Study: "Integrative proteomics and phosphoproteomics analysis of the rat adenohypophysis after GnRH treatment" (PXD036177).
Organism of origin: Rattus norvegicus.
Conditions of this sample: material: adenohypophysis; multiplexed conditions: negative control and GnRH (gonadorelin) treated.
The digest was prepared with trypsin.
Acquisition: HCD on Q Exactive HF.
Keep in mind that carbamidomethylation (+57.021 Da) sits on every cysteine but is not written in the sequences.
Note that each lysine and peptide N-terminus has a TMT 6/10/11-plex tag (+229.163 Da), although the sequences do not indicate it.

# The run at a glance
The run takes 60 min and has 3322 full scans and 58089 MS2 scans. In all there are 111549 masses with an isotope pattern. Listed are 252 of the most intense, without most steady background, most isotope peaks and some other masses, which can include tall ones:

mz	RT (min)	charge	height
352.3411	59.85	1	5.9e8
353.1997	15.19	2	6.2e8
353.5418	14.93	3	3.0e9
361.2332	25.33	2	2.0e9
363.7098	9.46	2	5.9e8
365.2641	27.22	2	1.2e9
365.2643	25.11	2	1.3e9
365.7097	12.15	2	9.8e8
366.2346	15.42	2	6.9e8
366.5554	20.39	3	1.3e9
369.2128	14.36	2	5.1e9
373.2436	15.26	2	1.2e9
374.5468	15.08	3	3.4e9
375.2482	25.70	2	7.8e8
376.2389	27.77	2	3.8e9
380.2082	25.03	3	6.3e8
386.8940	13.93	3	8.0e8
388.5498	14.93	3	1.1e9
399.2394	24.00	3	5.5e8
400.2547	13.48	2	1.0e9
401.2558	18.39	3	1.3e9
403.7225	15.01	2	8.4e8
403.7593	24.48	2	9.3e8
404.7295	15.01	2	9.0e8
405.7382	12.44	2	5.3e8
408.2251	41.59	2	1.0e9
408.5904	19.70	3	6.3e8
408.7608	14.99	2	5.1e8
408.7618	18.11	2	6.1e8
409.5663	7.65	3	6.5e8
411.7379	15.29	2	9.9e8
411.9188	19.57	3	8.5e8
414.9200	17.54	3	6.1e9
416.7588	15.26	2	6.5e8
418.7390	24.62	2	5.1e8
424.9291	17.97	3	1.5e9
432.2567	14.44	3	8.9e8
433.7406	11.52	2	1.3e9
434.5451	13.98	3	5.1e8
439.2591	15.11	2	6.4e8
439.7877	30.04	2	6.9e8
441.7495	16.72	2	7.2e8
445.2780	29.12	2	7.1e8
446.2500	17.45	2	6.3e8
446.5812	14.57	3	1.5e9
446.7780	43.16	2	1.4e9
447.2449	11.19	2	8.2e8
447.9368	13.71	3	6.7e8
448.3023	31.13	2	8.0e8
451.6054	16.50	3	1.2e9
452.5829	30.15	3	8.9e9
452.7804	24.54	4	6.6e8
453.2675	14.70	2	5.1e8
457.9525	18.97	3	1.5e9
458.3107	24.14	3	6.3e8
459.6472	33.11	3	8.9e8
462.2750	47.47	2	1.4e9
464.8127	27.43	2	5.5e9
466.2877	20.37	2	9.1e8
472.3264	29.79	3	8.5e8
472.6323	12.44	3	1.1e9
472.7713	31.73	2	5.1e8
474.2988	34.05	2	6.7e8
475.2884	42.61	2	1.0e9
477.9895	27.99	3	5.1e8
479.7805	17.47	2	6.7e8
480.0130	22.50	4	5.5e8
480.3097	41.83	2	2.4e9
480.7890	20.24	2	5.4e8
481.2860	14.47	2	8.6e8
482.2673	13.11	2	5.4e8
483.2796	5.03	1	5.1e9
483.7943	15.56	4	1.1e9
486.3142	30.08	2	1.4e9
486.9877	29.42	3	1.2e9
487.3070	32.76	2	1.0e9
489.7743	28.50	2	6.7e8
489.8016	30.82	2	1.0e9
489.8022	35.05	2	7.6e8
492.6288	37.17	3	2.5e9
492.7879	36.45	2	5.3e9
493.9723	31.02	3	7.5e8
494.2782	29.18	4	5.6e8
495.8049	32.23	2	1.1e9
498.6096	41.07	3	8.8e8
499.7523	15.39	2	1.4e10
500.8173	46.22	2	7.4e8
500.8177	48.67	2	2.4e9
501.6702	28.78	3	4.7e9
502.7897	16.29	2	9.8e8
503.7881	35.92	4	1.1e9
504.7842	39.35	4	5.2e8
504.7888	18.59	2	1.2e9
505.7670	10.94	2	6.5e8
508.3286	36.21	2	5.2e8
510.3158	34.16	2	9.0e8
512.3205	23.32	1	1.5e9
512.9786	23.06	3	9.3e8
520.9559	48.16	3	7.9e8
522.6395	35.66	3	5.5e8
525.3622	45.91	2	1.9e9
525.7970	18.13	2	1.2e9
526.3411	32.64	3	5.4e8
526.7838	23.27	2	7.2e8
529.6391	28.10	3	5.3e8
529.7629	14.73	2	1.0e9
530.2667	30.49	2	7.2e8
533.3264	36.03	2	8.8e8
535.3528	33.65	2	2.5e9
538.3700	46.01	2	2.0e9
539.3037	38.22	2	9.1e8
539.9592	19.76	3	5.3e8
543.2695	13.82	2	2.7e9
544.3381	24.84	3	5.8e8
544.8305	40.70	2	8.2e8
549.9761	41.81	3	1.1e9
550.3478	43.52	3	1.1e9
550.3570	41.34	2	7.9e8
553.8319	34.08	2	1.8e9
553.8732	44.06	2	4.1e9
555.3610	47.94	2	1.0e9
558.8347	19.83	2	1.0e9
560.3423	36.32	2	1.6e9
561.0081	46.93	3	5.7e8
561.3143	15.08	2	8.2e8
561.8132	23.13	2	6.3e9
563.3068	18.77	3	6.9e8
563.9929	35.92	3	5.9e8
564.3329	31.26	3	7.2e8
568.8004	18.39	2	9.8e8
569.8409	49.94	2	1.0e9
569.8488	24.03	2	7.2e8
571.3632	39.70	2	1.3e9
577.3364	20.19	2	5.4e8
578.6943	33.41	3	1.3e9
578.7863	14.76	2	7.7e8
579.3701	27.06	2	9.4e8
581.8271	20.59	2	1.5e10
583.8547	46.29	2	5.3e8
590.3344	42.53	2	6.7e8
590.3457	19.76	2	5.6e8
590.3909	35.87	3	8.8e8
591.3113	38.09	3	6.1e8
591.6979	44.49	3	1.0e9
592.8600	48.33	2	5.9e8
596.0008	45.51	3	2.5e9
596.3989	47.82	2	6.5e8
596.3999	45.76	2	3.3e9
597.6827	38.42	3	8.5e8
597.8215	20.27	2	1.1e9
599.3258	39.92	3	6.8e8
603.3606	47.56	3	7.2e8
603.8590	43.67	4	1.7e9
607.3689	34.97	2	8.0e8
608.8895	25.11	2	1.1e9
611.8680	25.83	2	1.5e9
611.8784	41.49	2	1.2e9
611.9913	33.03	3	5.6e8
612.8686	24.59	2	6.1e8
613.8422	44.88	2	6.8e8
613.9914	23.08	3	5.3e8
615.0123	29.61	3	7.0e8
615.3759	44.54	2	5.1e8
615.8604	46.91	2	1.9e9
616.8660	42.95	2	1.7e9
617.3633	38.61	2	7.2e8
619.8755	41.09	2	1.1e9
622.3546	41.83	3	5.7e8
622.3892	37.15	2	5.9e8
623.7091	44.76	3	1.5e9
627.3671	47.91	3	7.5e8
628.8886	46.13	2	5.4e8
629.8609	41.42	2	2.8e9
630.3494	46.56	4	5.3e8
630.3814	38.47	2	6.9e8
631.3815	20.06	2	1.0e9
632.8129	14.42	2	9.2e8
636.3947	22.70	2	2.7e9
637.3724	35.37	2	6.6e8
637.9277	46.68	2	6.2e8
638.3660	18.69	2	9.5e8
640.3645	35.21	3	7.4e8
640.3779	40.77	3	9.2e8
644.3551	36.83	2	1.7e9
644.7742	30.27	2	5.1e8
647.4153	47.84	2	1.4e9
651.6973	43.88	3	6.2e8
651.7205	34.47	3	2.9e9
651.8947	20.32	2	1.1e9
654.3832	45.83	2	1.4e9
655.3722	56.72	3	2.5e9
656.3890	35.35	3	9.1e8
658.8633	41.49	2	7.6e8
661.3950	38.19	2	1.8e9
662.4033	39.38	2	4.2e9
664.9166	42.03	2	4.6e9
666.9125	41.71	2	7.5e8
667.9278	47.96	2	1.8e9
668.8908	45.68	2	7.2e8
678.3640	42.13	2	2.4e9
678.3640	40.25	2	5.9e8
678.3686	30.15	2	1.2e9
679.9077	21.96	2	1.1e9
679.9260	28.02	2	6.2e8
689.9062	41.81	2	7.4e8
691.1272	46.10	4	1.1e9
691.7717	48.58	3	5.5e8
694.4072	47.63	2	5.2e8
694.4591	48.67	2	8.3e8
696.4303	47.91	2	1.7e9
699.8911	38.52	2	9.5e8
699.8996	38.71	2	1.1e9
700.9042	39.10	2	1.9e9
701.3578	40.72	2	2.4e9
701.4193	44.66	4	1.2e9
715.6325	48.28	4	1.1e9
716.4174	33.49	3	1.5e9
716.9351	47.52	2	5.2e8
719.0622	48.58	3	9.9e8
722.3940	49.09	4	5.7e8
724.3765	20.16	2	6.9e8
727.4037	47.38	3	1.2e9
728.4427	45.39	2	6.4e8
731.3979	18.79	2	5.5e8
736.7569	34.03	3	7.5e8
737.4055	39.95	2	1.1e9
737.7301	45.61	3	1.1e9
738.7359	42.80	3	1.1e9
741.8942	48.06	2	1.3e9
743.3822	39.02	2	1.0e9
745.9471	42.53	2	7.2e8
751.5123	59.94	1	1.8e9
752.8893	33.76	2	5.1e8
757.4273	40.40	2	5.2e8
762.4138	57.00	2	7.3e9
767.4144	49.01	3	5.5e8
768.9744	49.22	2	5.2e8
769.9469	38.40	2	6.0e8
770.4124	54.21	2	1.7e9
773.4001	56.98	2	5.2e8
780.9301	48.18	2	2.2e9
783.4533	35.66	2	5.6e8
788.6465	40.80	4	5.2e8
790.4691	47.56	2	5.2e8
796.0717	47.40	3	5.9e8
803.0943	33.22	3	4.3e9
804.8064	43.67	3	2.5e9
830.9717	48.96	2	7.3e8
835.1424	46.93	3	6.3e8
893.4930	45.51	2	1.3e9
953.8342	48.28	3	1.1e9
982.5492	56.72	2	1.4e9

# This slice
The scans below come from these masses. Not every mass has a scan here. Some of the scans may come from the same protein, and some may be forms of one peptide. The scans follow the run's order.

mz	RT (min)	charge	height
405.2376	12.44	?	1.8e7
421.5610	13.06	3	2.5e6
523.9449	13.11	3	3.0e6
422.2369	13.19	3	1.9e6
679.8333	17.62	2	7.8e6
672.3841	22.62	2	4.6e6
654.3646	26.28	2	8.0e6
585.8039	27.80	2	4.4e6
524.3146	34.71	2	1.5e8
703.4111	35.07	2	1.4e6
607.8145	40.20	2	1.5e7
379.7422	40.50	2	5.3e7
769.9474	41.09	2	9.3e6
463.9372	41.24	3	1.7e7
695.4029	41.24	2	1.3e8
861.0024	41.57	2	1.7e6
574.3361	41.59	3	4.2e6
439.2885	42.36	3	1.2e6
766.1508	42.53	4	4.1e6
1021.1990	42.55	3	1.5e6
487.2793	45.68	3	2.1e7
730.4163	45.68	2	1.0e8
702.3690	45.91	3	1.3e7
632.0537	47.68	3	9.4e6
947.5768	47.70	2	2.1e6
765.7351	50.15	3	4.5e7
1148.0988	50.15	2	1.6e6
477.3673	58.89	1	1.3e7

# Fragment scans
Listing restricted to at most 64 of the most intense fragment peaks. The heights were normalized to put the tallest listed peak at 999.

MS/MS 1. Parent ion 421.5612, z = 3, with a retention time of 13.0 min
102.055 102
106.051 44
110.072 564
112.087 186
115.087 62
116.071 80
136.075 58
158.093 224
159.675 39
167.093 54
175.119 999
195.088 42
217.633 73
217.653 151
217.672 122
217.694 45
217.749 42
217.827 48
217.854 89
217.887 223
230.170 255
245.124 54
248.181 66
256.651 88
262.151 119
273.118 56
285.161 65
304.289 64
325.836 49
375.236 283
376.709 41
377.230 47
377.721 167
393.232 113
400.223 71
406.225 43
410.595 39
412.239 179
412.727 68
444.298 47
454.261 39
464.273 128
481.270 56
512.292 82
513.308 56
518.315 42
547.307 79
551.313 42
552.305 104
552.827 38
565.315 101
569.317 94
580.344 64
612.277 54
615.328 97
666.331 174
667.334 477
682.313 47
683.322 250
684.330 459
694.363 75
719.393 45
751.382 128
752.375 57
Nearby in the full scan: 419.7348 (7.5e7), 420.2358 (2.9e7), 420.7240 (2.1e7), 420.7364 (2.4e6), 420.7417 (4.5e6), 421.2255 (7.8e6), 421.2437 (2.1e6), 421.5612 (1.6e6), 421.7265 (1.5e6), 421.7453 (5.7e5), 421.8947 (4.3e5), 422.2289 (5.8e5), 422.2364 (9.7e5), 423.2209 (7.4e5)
Annotation:
175.119  y1 +R
262.151  y2 +S
375.236  y3 +L
512.292  y4 +H
256.651  y4(2+)
569.317  y5 +G
285.161  y5(2+)
393.232  b1 +Y
464.273  b2 +A
565.315  b3 +T
694.363  b4 +E
751.382  b5 +G
158.093  y1-NH3
245.124  y2-NH3
551.313  y5-H2O
547.307  b3-H2O
167.093  GH-CO internal
195.088  GH internal
102.055  Imm-E
110.072  Imm-H
112.087  Imm-R-NH3
136.075  Imm-Y
230.170  intact tag
Ranking:
1. YATEGHLSR (confidence 99%)

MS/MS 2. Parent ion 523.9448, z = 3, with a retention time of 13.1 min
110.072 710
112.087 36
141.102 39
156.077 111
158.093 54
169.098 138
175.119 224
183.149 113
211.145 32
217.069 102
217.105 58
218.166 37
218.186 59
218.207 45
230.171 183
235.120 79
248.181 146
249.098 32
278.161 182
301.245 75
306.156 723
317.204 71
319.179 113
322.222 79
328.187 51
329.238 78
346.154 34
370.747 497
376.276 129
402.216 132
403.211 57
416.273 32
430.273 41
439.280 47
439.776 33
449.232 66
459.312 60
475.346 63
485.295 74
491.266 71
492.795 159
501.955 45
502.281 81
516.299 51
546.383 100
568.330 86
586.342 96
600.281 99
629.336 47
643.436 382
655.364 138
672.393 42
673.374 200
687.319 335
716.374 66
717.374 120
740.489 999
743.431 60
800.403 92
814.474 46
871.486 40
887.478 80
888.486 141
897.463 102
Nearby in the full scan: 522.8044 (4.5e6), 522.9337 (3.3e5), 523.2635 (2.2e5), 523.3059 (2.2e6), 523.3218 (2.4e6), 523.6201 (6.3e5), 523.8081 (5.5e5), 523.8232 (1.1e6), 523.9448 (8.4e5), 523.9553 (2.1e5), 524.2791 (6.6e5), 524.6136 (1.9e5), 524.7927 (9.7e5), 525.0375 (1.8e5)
Annotation:
175.119  y1 +R
600.281  y5
687.319  y6 +S
800.403  y7 +I
897.463  y8 +P
449.232  y8(2+)
317.204  b1 +S
485.295  b3 +PA
586.342  b4 +T
673.374  b5 +S
158.093  y1-NH3
568.330  b4-H2O
655.364  b5-H2O
110.072  Imm-H
112.087  Imm-R-NH3
230.171  intact tag
Ranking:
1. SPATSPISSNSHR (confidence 99%)

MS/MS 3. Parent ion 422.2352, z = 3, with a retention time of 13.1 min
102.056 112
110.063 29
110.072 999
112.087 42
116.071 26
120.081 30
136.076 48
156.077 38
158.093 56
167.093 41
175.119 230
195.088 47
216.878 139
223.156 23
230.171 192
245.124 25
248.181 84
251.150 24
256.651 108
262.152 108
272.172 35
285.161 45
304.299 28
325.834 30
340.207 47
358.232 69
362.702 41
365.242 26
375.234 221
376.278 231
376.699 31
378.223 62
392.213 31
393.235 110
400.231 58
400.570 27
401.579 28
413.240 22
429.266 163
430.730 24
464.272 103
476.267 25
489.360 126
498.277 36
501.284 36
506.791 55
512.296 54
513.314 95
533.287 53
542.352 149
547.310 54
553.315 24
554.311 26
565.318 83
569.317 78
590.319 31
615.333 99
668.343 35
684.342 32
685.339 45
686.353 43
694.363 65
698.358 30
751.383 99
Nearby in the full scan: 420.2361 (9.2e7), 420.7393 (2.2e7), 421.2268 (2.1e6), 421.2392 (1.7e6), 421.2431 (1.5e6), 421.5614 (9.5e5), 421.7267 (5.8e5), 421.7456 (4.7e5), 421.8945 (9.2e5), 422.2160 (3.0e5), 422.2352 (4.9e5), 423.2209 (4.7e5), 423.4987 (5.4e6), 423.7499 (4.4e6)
Annotation:
175.119  y1 +R
262.152  y2 +S
375.234  y3 +L
512.296  y4 +H
256.651  y4(2+)
569.317  y5 +G
285.161  y5(2+)
698.358  y6 +E
393.235  b1 +Y
464.272  b2 +A
565.318  b3 +T
694.363  b4 +E
751.383  b5 +G
158.093  y1-NH3
245.124  y2-NH3
547.310  b3-H2O
365.242  a1
167.093  GH-CO internal
195.088  GH internal
223.156  HL-CO internal
251.150  HL internal
102.056  Imm-E
110.072  Imm-H
112.087  Imm-R-NH3
136.076  Imm-Y
230.171  intact tag
Ranking:
1. YATEGHLSR as its M+2 isotope (confidence 90%)

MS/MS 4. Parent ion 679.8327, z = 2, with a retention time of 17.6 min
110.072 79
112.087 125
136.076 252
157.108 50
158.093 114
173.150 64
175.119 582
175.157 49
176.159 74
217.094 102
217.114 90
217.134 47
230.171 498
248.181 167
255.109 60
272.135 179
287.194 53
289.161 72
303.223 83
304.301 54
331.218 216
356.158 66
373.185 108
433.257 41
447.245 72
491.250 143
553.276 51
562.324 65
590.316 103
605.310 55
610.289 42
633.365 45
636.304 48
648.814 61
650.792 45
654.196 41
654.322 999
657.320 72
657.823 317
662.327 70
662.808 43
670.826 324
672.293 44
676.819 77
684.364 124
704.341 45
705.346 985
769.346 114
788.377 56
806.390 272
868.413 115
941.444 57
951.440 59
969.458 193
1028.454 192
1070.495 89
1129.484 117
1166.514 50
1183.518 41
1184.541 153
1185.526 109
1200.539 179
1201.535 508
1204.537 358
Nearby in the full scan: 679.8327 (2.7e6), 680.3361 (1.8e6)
Annotation:
175.119  y1 +R
289.161  y2 +N
553.276  y4 +YT
654.322  y5 +T
769.346  y6 +D
868.413  y7 +V
1028.454  y8 +C
331.218  b1 +T
491.250  b2 +C
590.316  b3 +V
705.346  b4 +D
806.390  b5 +T
969.458  b6 +Y
1070.495  b7 +T
1184.541  b8 +N
157.108  y1-H2O
158.093  y1-NH3
272.135  y2-NH3
373.185  y3-NH3
636.304  y5-H2O
788.377  b5-H2O
951.440  b6-H2O
1166.514  b8-H2O
303.223  a1
562.324  a3
670.826  precursor-H2O(2+)
112.087  Imm-R-NH3
136.076  Imm-Y
230.171  intact tag
Ranking:
1. TCVDTYTNR (confidence 99%)

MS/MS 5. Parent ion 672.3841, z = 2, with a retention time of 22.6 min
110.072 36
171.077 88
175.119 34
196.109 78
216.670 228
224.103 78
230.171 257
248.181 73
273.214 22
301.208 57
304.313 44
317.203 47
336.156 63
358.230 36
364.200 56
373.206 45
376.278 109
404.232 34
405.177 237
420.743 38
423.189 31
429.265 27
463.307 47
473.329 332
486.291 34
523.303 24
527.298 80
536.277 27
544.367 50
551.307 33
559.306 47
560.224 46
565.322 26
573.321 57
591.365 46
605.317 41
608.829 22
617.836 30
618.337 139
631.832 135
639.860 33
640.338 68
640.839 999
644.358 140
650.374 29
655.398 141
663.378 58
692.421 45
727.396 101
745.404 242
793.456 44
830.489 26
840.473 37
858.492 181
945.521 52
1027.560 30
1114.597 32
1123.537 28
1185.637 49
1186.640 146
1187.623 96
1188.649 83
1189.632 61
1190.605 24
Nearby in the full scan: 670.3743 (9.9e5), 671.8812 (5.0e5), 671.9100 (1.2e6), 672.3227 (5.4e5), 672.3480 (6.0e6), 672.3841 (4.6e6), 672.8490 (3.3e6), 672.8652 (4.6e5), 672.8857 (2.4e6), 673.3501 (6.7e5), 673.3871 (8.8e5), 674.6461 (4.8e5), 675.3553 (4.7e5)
Annotation:
376.278  y1 +K
463.307  y2 +S
591.365  y4 +GA
692.421  y5 +T
793.456  y6 +T
1027.560  y8 +SF
317.203  b1 +S
404.232  b2 +S
551.307  b3 +F
523.303  a3
663.378  precursor-H2O(2+)
230.171  intact tag
Ranking:
1. SSFTTGASK (confidence 85%)

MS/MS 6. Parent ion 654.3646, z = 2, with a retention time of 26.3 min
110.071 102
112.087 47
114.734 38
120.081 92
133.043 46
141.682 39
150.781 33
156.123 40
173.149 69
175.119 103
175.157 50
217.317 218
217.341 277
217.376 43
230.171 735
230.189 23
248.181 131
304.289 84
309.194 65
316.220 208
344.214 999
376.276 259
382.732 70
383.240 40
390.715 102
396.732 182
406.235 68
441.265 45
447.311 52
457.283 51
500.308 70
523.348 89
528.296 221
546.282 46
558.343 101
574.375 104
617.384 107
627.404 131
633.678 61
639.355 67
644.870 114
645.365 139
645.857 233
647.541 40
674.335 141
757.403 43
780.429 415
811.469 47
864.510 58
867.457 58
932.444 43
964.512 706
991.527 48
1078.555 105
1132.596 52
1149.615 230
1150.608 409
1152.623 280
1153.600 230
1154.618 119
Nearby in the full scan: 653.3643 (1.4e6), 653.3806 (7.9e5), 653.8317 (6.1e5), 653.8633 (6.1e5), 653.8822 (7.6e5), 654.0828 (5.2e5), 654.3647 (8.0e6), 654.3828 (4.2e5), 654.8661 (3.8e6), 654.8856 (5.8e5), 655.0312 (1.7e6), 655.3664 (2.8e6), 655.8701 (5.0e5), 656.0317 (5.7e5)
Annotation:
376.276  y1 +K
523.348  y2 +F
780.429  y4 +PC
390.715  y4(2+)
867.457  y5 +S
964.512  y6 +P
344.214  b1 +N
441.265  b2 +P
528.296  b3 +S
932.444  b6 +PCF
316.220  a1
500.308  a3
645.365  precursor-H2O(2+)
645.857  precursor-NH3(2+)
120.081  Imm-F
133.043  Imm-C(cam)
230.171  intact tag
Ranking:
1. NPSPCFK (confidence 98%)

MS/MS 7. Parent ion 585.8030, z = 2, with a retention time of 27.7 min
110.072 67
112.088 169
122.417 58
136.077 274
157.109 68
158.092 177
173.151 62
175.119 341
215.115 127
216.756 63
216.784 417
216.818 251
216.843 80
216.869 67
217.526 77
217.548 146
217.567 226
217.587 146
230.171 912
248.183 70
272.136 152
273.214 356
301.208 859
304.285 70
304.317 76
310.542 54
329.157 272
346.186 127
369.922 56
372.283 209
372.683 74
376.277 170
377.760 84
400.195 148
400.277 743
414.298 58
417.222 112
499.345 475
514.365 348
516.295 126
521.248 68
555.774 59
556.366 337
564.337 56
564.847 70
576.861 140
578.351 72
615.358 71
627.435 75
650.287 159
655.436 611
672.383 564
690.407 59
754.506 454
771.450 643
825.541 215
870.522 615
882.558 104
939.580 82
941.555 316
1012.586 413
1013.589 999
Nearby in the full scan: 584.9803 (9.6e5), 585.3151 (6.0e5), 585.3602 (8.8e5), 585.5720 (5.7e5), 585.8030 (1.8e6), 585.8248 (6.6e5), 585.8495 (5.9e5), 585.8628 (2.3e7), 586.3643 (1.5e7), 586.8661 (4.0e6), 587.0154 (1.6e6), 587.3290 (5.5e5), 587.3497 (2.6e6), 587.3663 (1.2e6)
Annotation: -
Ranking: unassigned
Seems to contain ions of: AVVGVVAGGGR, charge 2, m/z 585.86; its peaks: y1 175.119, y4 346.186, b2 400.277, y5 417.222, b3 499.345, b4 556.366, y7 615.358, b5 655.436, y8 672.383, b6 754.506, y9 771.450, b7 825.541, b8 882.558, b9 939.580

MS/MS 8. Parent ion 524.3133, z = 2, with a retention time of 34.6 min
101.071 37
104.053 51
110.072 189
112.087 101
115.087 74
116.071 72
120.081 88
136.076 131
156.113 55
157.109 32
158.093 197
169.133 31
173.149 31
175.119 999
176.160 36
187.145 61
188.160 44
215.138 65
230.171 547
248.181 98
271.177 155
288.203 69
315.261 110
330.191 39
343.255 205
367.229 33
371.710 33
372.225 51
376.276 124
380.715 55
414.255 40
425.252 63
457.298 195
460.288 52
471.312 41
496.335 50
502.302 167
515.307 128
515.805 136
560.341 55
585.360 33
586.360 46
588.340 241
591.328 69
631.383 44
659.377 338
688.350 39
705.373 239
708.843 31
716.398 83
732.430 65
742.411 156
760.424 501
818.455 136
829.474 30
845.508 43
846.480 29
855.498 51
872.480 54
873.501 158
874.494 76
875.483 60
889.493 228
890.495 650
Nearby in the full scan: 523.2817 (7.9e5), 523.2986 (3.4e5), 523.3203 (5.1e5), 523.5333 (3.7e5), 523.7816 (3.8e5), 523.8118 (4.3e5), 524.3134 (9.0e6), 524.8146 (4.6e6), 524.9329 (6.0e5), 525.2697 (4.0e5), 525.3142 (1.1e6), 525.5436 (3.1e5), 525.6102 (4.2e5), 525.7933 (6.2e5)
Annotation:
175.119  y1 +R
288.203  y2 +L
460.288  y4 +AT
591.328  y5 +M
705.373  y6 +N
343.255  b1 +L
457.298  b2 +N
588.340  b3 +M
659.377  b4 +A
760.424  b5 +T
873.501  b6 +L
157.109  y1-H2O
158.093  y1-NH3
271.177  y2-NH3
372.225  y3-NH3
688.350  y6-NH3
742.411  b5-H2O
855.498  b6-H2O
315.261  a1
560.341  a3
631.383  a4
732.430  a5
845.508  a6
515.307  precursor-H2O(2+)
515.805  precursor-NH3(2+)
187.145  TL-CO internal
215.138  TL internal
104.053  Imm-M
112.087  Imm-R-NH3
230.171  intact tag
Ranking:
1. LNMATLR (confidence 99%)

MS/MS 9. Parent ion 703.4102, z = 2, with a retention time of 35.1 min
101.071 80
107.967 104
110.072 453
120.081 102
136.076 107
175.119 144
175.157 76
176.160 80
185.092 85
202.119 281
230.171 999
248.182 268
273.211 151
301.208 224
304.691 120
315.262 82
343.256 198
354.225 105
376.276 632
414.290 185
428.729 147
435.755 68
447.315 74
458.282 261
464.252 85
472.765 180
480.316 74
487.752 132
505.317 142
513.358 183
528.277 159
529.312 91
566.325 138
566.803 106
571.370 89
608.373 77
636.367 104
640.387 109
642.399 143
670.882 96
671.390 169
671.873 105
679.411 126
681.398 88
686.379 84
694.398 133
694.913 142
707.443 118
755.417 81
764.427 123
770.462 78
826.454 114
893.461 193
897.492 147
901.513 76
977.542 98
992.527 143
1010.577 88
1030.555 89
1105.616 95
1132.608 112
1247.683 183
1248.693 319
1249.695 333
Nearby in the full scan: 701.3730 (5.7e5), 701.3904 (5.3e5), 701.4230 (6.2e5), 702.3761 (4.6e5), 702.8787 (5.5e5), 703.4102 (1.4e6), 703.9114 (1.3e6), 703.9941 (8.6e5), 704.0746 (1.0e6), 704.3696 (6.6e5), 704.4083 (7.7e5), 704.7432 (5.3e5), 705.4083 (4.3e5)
Annotation:
376.276  y1 +K
505.317  y2 +E
636.367  y3 +M
764.427  y4 +Q
893.461  y5 +E
992.527  y6 +V
1105.616  y7 +L
301.208  b1 +A
414.290  b2 +L
513.358  b3 +V
642.399  b4 +E
770.462  b5 +Q
901.513  b6 +M
1030.555  b7 +E
273.211  a1
694.398  precursor-H2O(2+)
101.071  Imm-Q
230.171  intact tag
Ranking:
1. ALVEQMEK (confidence 99%)

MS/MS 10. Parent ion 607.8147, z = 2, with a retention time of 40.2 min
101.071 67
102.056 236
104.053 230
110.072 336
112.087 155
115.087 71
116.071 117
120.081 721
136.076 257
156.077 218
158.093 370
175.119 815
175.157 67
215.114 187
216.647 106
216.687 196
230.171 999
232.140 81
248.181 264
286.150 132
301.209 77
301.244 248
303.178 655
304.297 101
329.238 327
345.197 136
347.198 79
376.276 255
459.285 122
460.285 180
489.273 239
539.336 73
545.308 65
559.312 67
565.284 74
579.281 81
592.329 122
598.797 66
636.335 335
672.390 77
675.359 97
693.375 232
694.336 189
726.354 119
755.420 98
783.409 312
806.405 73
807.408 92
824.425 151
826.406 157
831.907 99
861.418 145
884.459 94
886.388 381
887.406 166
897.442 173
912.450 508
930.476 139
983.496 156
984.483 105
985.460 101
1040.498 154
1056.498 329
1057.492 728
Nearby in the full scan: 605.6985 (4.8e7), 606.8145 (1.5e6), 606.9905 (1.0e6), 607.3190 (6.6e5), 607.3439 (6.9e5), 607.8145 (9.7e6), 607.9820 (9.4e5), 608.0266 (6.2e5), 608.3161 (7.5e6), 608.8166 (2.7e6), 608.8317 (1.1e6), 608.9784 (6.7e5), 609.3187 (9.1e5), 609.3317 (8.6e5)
Annotation:
175.119  y1 +R
232.140  y2 +G
303.178  y3 +A
579.281  y5 +FE
726.354  y6 +F
886.388  y7 +C
329.238  b1 +V
489.273  b2 +C
636.335  b3 +F
783.409  b4 +F
912.450  b5 +E
983.496  b6 +A
1040.498  b7 +G
158.093  y1-NH3
215.114  y2-NH3
286.150  y3-NH3
301.244  a1
884.459  a5
598.797  precursor-H2O(2+)
102.056  Imm-E
112.087  Imm-R-NH3
120.081  Imm-F
230.171  intact tag
Ranking:
1. VCFFEAGR (confidence 99%)

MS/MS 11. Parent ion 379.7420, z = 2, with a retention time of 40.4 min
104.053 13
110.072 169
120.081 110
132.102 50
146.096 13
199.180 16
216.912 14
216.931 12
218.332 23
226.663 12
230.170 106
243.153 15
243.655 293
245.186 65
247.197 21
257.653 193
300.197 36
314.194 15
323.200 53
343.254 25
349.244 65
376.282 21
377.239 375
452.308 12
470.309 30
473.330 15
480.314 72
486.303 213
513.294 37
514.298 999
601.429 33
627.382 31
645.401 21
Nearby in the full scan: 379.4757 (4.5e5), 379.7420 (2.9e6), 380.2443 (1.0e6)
Annotation: -
Ranking: unassigned

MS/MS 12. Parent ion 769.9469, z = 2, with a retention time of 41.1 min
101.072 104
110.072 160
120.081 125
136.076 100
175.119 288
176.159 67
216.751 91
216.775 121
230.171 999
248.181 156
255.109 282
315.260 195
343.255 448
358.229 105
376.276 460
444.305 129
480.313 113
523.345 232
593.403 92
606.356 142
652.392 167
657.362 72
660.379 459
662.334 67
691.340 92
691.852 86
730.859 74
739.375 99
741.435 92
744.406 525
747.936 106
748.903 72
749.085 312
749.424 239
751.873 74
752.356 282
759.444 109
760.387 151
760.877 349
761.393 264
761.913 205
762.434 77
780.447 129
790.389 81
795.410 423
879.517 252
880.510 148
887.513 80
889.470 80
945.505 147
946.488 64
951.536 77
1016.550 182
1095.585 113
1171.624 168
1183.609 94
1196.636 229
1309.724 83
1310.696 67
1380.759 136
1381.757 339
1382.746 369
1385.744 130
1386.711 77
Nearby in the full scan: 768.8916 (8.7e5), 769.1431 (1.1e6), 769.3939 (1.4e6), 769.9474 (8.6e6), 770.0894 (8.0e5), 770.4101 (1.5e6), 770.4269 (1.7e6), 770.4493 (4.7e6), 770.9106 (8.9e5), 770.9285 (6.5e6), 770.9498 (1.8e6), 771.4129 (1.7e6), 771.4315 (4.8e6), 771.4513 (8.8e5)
Annotation:
376.276  y1 +K
523.345  y2 +F
652.392  y3 +E
780.447  y4 +Q
879.517  y5 +V
1095.585  y7 +TD
1196.636  y8 +T
343.255  b1 +L
444.305  b2 +T
660.379  b4 +TD
759.444  b5 +V
887.513  b6 +Q
1016.550  b7 +E
762.434  y4-H2O
741.435  b5-H2O
315.260  a1
101.072  Imm-Q
120.081  Imm-F
230.171  intact tag
Ranking:
1. LTTDVQEFK (confidence 99%)

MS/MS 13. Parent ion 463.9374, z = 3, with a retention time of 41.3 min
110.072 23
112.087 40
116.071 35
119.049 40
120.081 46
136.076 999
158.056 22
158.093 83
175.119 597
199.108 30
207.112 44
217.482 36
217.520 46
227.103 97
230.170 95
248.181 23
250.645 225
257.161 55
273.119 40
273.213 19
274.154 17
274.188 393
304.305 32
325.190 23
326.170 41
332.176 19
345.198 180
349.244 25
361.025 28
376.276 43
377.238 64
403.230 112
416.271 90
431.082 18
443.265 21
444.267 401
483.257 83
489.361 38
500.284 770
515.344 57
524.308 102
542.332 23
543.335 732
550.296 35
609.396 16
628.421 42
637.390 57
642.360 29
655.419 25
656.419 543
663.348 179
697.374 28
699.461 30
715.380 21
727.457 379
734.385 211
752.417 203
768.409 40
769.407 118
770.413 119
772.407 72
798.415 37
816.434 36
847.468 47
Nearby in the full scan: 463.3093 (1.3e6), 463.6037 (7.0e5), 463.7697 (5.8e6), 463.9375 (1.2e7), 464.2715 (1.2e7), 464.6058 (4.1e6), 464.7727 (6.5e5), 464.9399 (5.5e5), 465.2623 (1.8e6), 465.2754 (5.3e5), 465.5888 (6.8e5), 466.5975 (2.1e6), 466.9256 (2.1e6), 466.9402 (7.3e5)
Annotation:
175.119  y1 +R
274.188  y2 +V
403.230  y3 +E
500.284  y4 +P
250.645  y4(2+)
663.348  y5 +Y
332.176  y5(2+)
734.385  y6 +A
847.468  y7 +L
345.198  b1 +D
444.267  b2 +V
543.335  b3 +V
656.419  b4 +L
727.457  b5 +A
158.093  y1-NH3
257.161  y2-NH3
483.257  y4-NH3
416.271  a2
515.344  a3
628.421  a4
699.461  a5
199.108  PE-CO internal
227.103  PE internal
326.170  PEV internal
112.087  Imm-R-NH3
136.076  Imm-Y
230.170  intact tag
Ranking:
1. DVVLAYPEVR (confidence 99%)

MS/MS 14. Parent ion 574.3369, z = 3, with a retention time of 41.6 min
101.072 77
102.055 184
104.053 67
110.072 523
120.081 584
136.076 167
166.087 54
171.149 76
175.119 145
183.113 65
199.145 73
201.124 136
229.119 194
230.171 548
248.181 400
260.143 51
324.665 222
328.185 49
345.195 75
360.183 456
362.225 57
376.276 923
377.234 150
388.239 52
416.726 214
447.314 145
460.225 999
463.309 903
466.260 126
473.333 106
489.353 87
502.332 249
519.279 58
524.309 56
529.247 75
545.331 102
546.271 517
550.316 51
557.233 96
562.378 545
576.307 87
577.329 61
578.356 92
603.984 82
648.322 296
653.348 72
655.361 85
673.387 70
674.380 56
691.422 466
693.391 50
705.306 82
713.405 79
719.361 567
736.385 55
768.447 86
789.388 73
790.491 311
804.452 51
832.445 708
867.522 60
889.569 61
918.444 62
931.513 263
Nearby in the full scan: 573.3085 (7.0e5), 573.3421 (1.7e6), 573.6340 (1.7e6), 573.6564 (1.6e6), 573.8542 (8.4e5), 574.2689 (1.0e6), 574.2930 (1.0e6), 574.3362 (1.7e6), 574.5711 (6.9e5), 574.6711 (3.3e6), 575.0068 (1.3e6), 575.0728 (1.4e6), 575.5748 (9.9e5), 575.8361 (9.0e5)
Annotation:
376.276  y1 +K
463.309  y2 +S
562.378  y3 +V
691.422  y4 +E
790.491  y5 +V
519.279  b3 +AAM[Oxidation]
648.322  b4 +E
719.361  b5 +A
832.445  b6 +L
931.513  b7 +V
655.361  b5-CH4SO
768.447  b6-CH4SO
867.522  b7-CH4SO
804.452  a6
328.185  VVE internal
102.055  Imm-E
104.053  Imm-M
230.171  intact tag
Ranking:
1. AAM[Oxidation]EALVVEVSK (confidence 99%)

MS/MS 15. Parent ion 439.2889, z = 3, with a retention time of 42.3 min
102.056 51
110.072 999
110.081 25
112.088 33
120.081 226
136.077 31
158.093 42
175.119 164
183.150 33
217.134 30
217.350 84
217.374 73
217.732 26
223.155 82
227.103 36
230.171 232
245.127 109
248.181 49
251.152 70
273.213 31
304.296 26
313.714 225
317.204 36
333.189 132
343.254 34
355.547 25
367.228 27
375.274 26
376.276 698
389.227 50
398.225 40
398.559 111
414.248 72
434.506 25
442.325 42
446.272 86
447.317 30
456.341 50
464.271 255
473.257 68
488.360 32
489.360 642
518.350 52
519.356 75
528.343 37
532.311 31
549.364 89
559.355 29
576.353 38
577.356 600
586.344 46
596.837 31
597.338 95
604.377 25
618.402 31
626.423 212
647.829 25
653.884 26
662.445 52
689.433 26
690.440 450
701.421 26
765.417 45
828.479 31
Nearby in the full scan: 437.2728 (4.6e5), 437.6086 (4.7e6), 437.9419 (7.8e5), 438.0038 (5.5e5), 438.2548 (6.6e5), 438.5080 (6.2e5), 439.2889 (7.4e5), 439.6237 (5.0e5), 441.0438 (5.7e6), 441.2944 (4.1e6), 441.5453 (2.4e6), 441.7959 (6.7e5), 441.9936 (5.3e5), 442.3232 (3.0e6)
Annotation:
376.276  y1 +K
489.360  y2 +I
626.423  y3 +H
313.714  y3(2+)
317.204  b1 +S
464.271  b2 +F
577.356  b3 +L
690.440  b4 +I
414.248  b5(2+) +H
549.364  a3
662.445  a4
223.155  IH-CO internal
251.152  IH internal
110.072  Imm-H
120.081  Imm-F
230.171  intact tag
Ranking:
1. SFLIHIK (confidence 95%)
2. SFIIHLK (confidence 5%)
I/L variants: identical fragment masses.

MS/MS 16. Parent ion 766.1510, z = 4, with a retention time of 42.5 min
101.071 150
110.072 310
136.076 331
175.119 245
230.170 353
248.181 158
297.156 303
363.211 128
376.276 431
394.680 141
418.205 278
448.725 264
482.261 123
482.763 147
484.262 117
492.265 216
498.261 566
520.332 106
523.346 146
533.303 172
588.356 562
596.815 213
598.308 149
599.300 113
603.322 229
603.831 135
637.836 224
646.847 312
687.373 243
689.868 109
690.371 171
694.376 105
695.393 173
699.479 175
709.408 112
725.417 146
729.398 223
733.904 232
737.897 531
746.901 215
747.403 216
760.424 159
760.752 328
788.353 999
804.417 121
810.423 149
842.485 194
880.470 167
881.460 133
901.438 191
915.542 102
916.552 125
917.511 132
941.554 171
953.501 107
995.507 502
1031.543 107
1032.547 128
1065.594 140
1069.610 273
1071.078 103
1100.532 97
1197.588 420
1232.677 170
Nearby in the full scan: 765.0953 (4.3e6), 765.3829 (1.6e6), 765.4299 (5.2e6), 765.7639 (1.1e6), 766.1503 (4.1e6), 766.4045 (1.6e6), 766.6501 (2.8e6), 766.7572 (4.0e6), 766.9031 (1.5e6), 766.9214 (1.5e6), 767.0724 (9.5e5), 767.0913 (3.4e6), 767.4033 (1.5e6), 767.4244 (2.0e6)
Annotation:
175.119  y1 +R
418.205  y4 +GAD
788.353  y8
394.680  y8(2+)
901.438  y9 +L
1100.532  y11 +AQ
1197.588  y12 +P
599.300  y12(2+)
448.725  b6(2+)
995.507  b7 +V
498.261  b7(2+)
603.322  b9(2+) +PL
646.847  b10(2+) +S
746.901  b12(2+) +VT
637.836  b10-H2O(2+)
687.373  b11-H2O(2+)
737.897  b12-H2O(2+)
297.156  PAQ internal
101.071  Imm-Q
110.072  Imm-H
230.170  intact tag
747.403  b12(2+)+i
Ranking:
1. GEHTQNVPLSVTLATSPAQLPSADGADR (confidence 90%)

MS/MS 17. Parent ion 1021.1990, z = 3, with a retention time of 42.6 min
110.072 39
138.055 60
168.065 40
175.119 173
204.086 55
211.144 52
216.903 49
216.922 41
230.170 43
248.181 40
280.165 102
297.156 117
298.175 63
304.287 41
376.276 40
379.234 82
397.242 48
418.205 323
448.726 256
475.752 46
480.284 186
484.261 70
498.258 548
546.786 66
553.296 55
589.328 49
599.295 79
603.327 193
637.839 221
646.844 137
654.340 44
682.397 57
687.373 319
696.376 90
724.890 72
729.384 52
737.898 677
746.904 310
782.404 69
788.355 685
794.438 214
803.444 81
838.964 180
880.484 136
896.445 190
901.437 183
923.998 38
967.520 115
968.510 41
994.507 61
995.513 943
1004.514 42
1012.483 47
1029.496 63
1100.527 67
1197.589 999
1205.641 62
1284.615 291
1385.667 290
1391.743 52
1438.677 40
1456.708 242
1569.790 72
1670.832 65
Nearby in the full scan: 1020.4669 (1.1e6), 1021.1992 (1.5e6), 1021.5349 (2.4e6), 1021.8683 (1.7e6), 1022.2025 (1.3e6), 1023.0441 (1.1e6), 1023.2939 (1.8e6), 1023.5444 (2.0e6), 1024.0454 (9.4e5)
Same neutral mass as scan 16, at another charge and at about the same time. Shared peaks include scan 16's b12(2+), y1, y4, y8, y9, y11, y12 and y12(2+).
Annotation:
175.119  y1 +R
418.205  y4 +GAD
788.355  y8
901.437  y9 +L
1029.496  y10 +Q
1100.527  y11 +A
1197.589  y12 +P
599.295  y12(2+)
1284.615  y13 +S
1385.667  y14 +T
1456.708  y15 +A
1569.790  y16 +L
1670.832  y17 +T
553.296  b3 +GEH
654.340  b4 +T
782.404  b5 +Q
896.445  b6 +N
448.726  b6(2+)
995.513  b7 +V
498.258  b7(2+)
546.786  b8(2+) +P
1205.641  b9 +L
603.327  b9(2+)
646.844  b10(2+) +S
1391.743  b11 +V
696.376  b11(2+)
746.904  b12(2+) +T
803.444  b13(2+) +L
838.964  b14(2+) +A
1012.483  y10-NH3
1438.677  y15-H2O
637.839  b10-H2O(2+)
687.373  b11-H2O(2+)
737.898  b12-H2O(2+)
794.438  b13-H2O(2+)
880.484  b15-H2O(2+)
923.998  b16-H2O(2+)
967.520  a7
211.144  PL internal
280.165  PLS-H2O internal
297.156  PAQ internal
298.175  PLS internal
397.242  VPLS internal
110.072  Imm-H
230.170  intact tag
Ranking:
1. GEHTQNVPLSVTLATSPAQLPSADGADR (confidence 99%)

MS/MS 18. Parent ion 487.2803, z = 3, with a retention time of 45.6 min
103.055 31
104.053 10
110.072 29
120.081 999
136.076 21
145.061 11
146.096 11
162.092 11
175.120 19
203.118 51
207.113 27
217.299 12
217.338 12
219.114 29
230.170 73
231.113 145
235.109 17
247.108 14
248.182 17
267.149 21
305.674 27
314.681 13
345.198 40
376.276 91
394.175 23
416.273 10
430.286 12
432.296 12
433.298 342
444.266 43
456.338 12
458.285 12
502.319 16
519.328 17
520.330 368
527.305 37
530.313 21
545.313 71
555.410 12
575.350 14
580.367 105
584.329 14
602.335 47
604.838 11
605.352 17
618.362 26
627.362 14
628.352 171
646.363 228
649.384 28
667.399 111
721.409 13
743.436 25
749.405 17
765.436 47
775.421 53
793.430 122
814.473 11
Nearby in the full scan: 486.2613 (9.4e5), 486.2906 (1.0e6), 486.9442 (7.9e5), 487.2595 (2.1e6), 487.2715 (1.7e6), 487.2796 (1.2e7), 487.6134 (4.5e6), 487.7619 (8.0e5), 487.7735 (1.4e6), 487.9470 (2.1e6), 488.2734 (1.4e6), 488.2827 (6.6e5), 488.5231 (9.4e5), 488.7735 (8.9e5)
Annotation:
376.276  y1 +K
433.298  y2 +G
520.330  y3 +S
667.399  y4 +F
814.473  y5 +F
345.198  b1 +D
444.266  b2 +V
545.313  b3 +T
646.363  b4 +T
793.430  b5 +F
502.319  y3-H2O
649.384  y4-H2O
527.305  b3-H2O
628.352  b4-H2O
775.421  b5-H2O
416.273  a2
765.436  a5
145.061  SG internal
207.113  FS-CO internal
235.109  FS internal
120.081  Imm-F
230.170  intact tag
Ranking:
1. DVTTFFSGK (confidence 99%)

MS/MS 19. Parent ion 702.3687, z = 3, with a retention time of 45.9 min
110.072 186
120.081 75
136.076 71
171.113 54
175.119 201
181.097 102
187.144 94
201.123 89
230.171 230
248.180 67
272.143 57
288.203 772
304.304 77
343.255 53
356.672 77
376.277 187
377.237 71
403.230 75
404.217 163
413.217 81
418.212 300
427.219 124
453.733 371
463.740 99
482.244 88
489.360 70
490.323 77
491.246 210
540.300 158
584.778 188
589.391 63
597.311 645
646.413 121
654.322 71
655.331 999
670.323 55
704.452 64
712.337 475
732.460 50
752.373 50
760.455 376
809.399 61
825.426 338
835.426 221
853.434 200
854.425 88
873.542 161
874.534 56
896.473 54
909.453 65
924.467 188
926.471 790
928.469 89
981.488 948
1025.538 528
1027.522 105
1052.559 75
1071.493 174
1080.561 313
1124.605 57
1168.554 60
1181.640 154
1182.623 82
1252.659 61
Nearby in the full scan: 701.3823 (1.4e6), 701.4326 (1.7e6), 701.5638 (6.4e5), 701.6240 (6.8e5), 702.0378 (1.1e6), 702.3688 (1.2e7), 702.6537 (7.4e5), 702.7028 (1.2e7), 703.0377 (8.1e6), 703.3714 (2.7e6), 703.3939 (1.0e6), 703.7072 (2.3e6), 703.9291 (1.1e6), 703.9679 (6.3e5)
Annotation:
175.119  y1 +R
288.203  y2 +L
403.230  y3 +D
597.311  y5 +GH
712.337  y6 +D
356.672  y6(2+)
825.426  y7 +L
413.217  y7(2+)
926.471  y8 +T
463.740  y8(2+)
1025.538  y9 +V
1124.605  y10 +V
1181.640  y11 +G
1252.659  y12 +A
377.237  b1 +F
540.300  b2 +Y
655.331  b3 +D
752.373  b4 +P
853.434  b5 +T
924.467  b6 +A
981.488  b7 +G
1080.561  b8 +V
909.453  b15(2+)
835.426  b5-H2O
896.473  a6
1052.559  a8
201.123  VT internal
110.072  Imm-H
120.081  Imm-F
136.076  Imm-Y
230.171  intact tag
Ranking:
1. FYDPTAGVVTLDGHDLR (confidence 99%)

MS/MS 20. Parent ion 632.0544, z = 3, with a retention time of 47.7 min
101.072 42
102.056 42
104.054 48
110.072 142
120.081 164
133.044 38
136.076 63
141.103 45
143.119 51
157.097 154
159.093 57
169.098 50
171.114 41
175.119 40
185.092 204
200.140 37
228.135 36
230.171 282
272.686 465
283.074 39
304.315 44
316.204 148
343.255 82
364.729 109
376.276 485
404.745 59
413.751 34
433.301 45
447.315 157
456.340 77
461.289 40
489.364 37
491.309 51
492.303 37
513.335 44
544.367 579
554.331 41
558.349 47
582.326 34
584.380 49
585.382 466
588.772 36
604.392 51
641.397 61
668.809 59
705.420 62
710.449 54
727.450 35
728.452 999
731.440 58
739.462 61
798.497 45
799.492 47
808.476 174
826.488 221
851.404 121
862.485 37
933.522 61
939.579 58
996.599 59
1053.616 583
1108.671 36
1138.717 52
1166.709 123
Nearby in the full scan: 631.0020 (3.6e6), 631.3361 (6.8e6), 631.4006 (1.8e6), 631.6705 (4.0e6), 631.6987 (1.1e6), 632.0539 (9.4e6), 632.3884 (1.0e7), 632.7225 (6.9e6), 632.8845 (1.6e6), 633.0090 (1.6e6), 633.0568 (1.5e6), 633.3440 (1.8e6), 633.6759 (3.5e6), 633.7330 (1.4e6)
Annotation:
376.276  y1 +K
447.315  y2 +A
544.367  y3 +P
272.686  y3(2+)
316.204  y4(2+) +S
728.452  y5 +P
364.729  y5(2+)
343.255  b1 +L
456.340  b2 +L
585.382  b3 +E
739.462  b5 +PG
826.488  b6 +S
939.579  b7 +L
996.599  b8 +G
1053.616  b9 +G
1166.709  b10 +I
710.449  y5-H2O
808.476  b6-H2O
798.497  a6
141.103  PA-CO internal
143.119  LG-CO internal
157.097  PS-CO internal
169.098  PA internal
171.114  LG internal
185.092  PS internal
228.135  LGG internal
102.056  Imm-E
230.171  intact tag
Ranking:
1. LLEPGSLGGIPSPAK (confidence 99%)

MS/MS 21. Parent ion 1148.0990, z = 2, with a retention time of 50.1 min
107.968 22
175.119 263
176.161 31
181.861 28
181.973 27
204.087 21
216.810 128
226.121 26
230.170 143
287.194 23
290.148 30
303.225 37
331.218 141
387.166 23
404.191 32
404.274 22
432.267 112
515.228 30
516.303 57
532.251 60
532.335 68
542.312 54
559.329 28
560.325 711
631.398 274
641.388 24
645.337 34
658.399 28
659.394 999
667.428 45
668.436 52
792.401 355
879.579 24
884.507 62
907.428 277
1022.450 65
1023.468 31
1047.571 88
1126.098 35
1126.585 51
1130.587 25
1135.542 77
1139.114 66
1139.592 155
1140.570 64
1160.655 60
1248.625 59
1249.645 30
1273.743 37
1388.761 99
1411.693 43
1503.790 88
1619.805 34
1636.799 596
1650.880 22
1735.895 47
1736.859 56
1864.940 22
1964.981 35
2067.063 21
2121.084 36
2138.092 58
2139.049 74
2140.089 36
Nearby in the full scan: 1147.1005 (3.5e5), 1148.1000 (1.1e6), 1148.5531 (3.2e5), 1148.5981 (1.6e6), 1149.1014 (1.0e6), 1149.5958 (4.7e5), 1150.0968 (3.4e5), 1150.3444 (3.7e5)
Annotation:
175.119  y1 +R
290.148  y2 +D
404.191  y3 +N
532.251  y4 +Q
645.337  y5 +I
792.401  y6 +F
907.428  y7 +D
1022.450  y8 +D
1135.542  y9 +L
1248.625  y10 +I
1411.693  y11 +Y
1636.799  y13 +PQ
1964.981  y16 +TQV
331.218  b1 +T
432.267  b2 +T
560.325  b3 +Q
659.394  b4 +V
884.507  b6 +PQ
1047.571  b7 +Y
1160.655  b8 +I
1273.743  b9 +L
1388.761  b10 +D
1503.790  b11 +D
1650.880  b12 +F
2121.084  b16
387.166  y3-NH3
515.228  y4-NH3
542.312  b3-H2O
641.388  b4-H2O
303.225  a1
404.274  a2
532.335  a3
631.398  a4
1139.592  precursor-NH3(2+)
226.121  PQ internal
230.170  intact tag
Ranking:
1. TTQVPQYILDDFIQNDR (confidence 99%)

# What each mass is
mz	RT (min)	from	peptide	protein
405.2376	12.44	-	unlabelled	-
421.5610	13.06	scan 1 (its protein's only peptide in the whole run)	YATEGHLSR	Tm4sf1 (rests on one peptide)
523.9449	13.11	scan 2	SPATSPISSNSHR	Birc6
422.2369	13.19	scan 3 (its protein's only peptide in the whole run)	YATEGHLSR as its M+2 isotope	Tm4sf1 (rests on one peptide)
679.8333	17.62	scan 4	TCVDTYTNR	Birc6
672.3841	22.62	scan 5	SSFTTGASK	Arfgap1
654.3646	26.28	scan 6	NPSPCFK	Birc6
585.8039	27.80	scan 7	unlabelled	-
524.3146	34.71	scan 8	LNMATLR	Dhx9
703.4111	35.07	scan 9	ALVEQMEK	Birc6
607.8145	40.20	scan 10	VCFFEAGR	Birc6
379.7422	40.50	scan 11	unlabelled	-
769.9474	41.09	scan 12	LTTDVQEFK	Abcb8
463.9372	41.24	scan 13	DVVLAYPEVR	Dhx9
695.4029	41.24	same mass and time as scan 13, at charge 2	DVVLAYPEVR	Dhx9
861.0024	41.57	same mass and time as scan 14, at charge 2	AAM[Oxidation]EALVVEVSK	Dhx9
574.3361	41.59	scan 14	AAM[Oxidation]EALVVEVSK	Dhx9
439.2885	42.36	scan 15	SFLIHIK	Birc6
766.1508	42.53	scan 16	GEHTQNVPLSVTLATSPAQLPSADGADR	Birc6
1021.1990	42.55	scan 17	GEHTQNVPLSVTLATSPAQLPSADGADR	Birc6
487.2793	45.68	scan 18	DVTTFFSGK	Arfgap1
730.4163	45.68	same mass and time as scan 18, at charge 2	DVTTFFSGK	Arfgap1
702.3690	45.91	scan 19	FYDPTAGVVTLDGHDLR	Abcb8
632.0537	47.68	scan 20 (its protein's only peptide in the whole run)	LLEPGSLGGIPSPAK	Timm22 (rests on one peptide)
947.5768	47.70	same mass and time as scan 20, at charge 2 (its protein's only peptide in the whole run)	LLEPGSLGGIPSPAK	Timm22 (rests on one peptide)
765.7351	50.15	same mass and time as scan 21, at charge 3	TTQVPQYILDDFIQNDR	Dhx9
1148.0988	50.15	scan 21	TTQVPQYILDDFIQNDR	Dhx9
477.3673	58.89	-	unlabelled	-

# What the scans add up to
- Scans 2, 4, 6, 9, 10, 15, 16 and 17: 7 peptides of Dual E2 ubiquitin-conjugating enzyme/E3 ubiquitin-protein ligase BIRC6 (Birc6, A0A0G2JZ53). These scans cover residues 420-447, 637-649, 1293-1299, 1465-1472, 2341-2348, 4534-4542 and 4838-4844 of its 4949 residues.
- Scans 5 and 18: 2 peptides of ADP-ribosylation factor GTPase-activating protein 1 (Arfgap1, Q62848). These scans cover residues 212-220 and 289-297 of its 415 residues.
- Scans 8, 13, 14 and 21: 4 peptides of ATP-dependent RNA helicase A (Dhx9, A0A8I6ABZ7). These scans cover residues 421-437, 532-541, 948-954 and 1108-1119 of its 1392 residues.
- Scans 12 and 19: 2 peptides of Mitochondrial potassium channel ATP-binding subunit (Abcb8, Q5RKI8). These scans cover residues 237-245 and 505-521 of its 714 residues.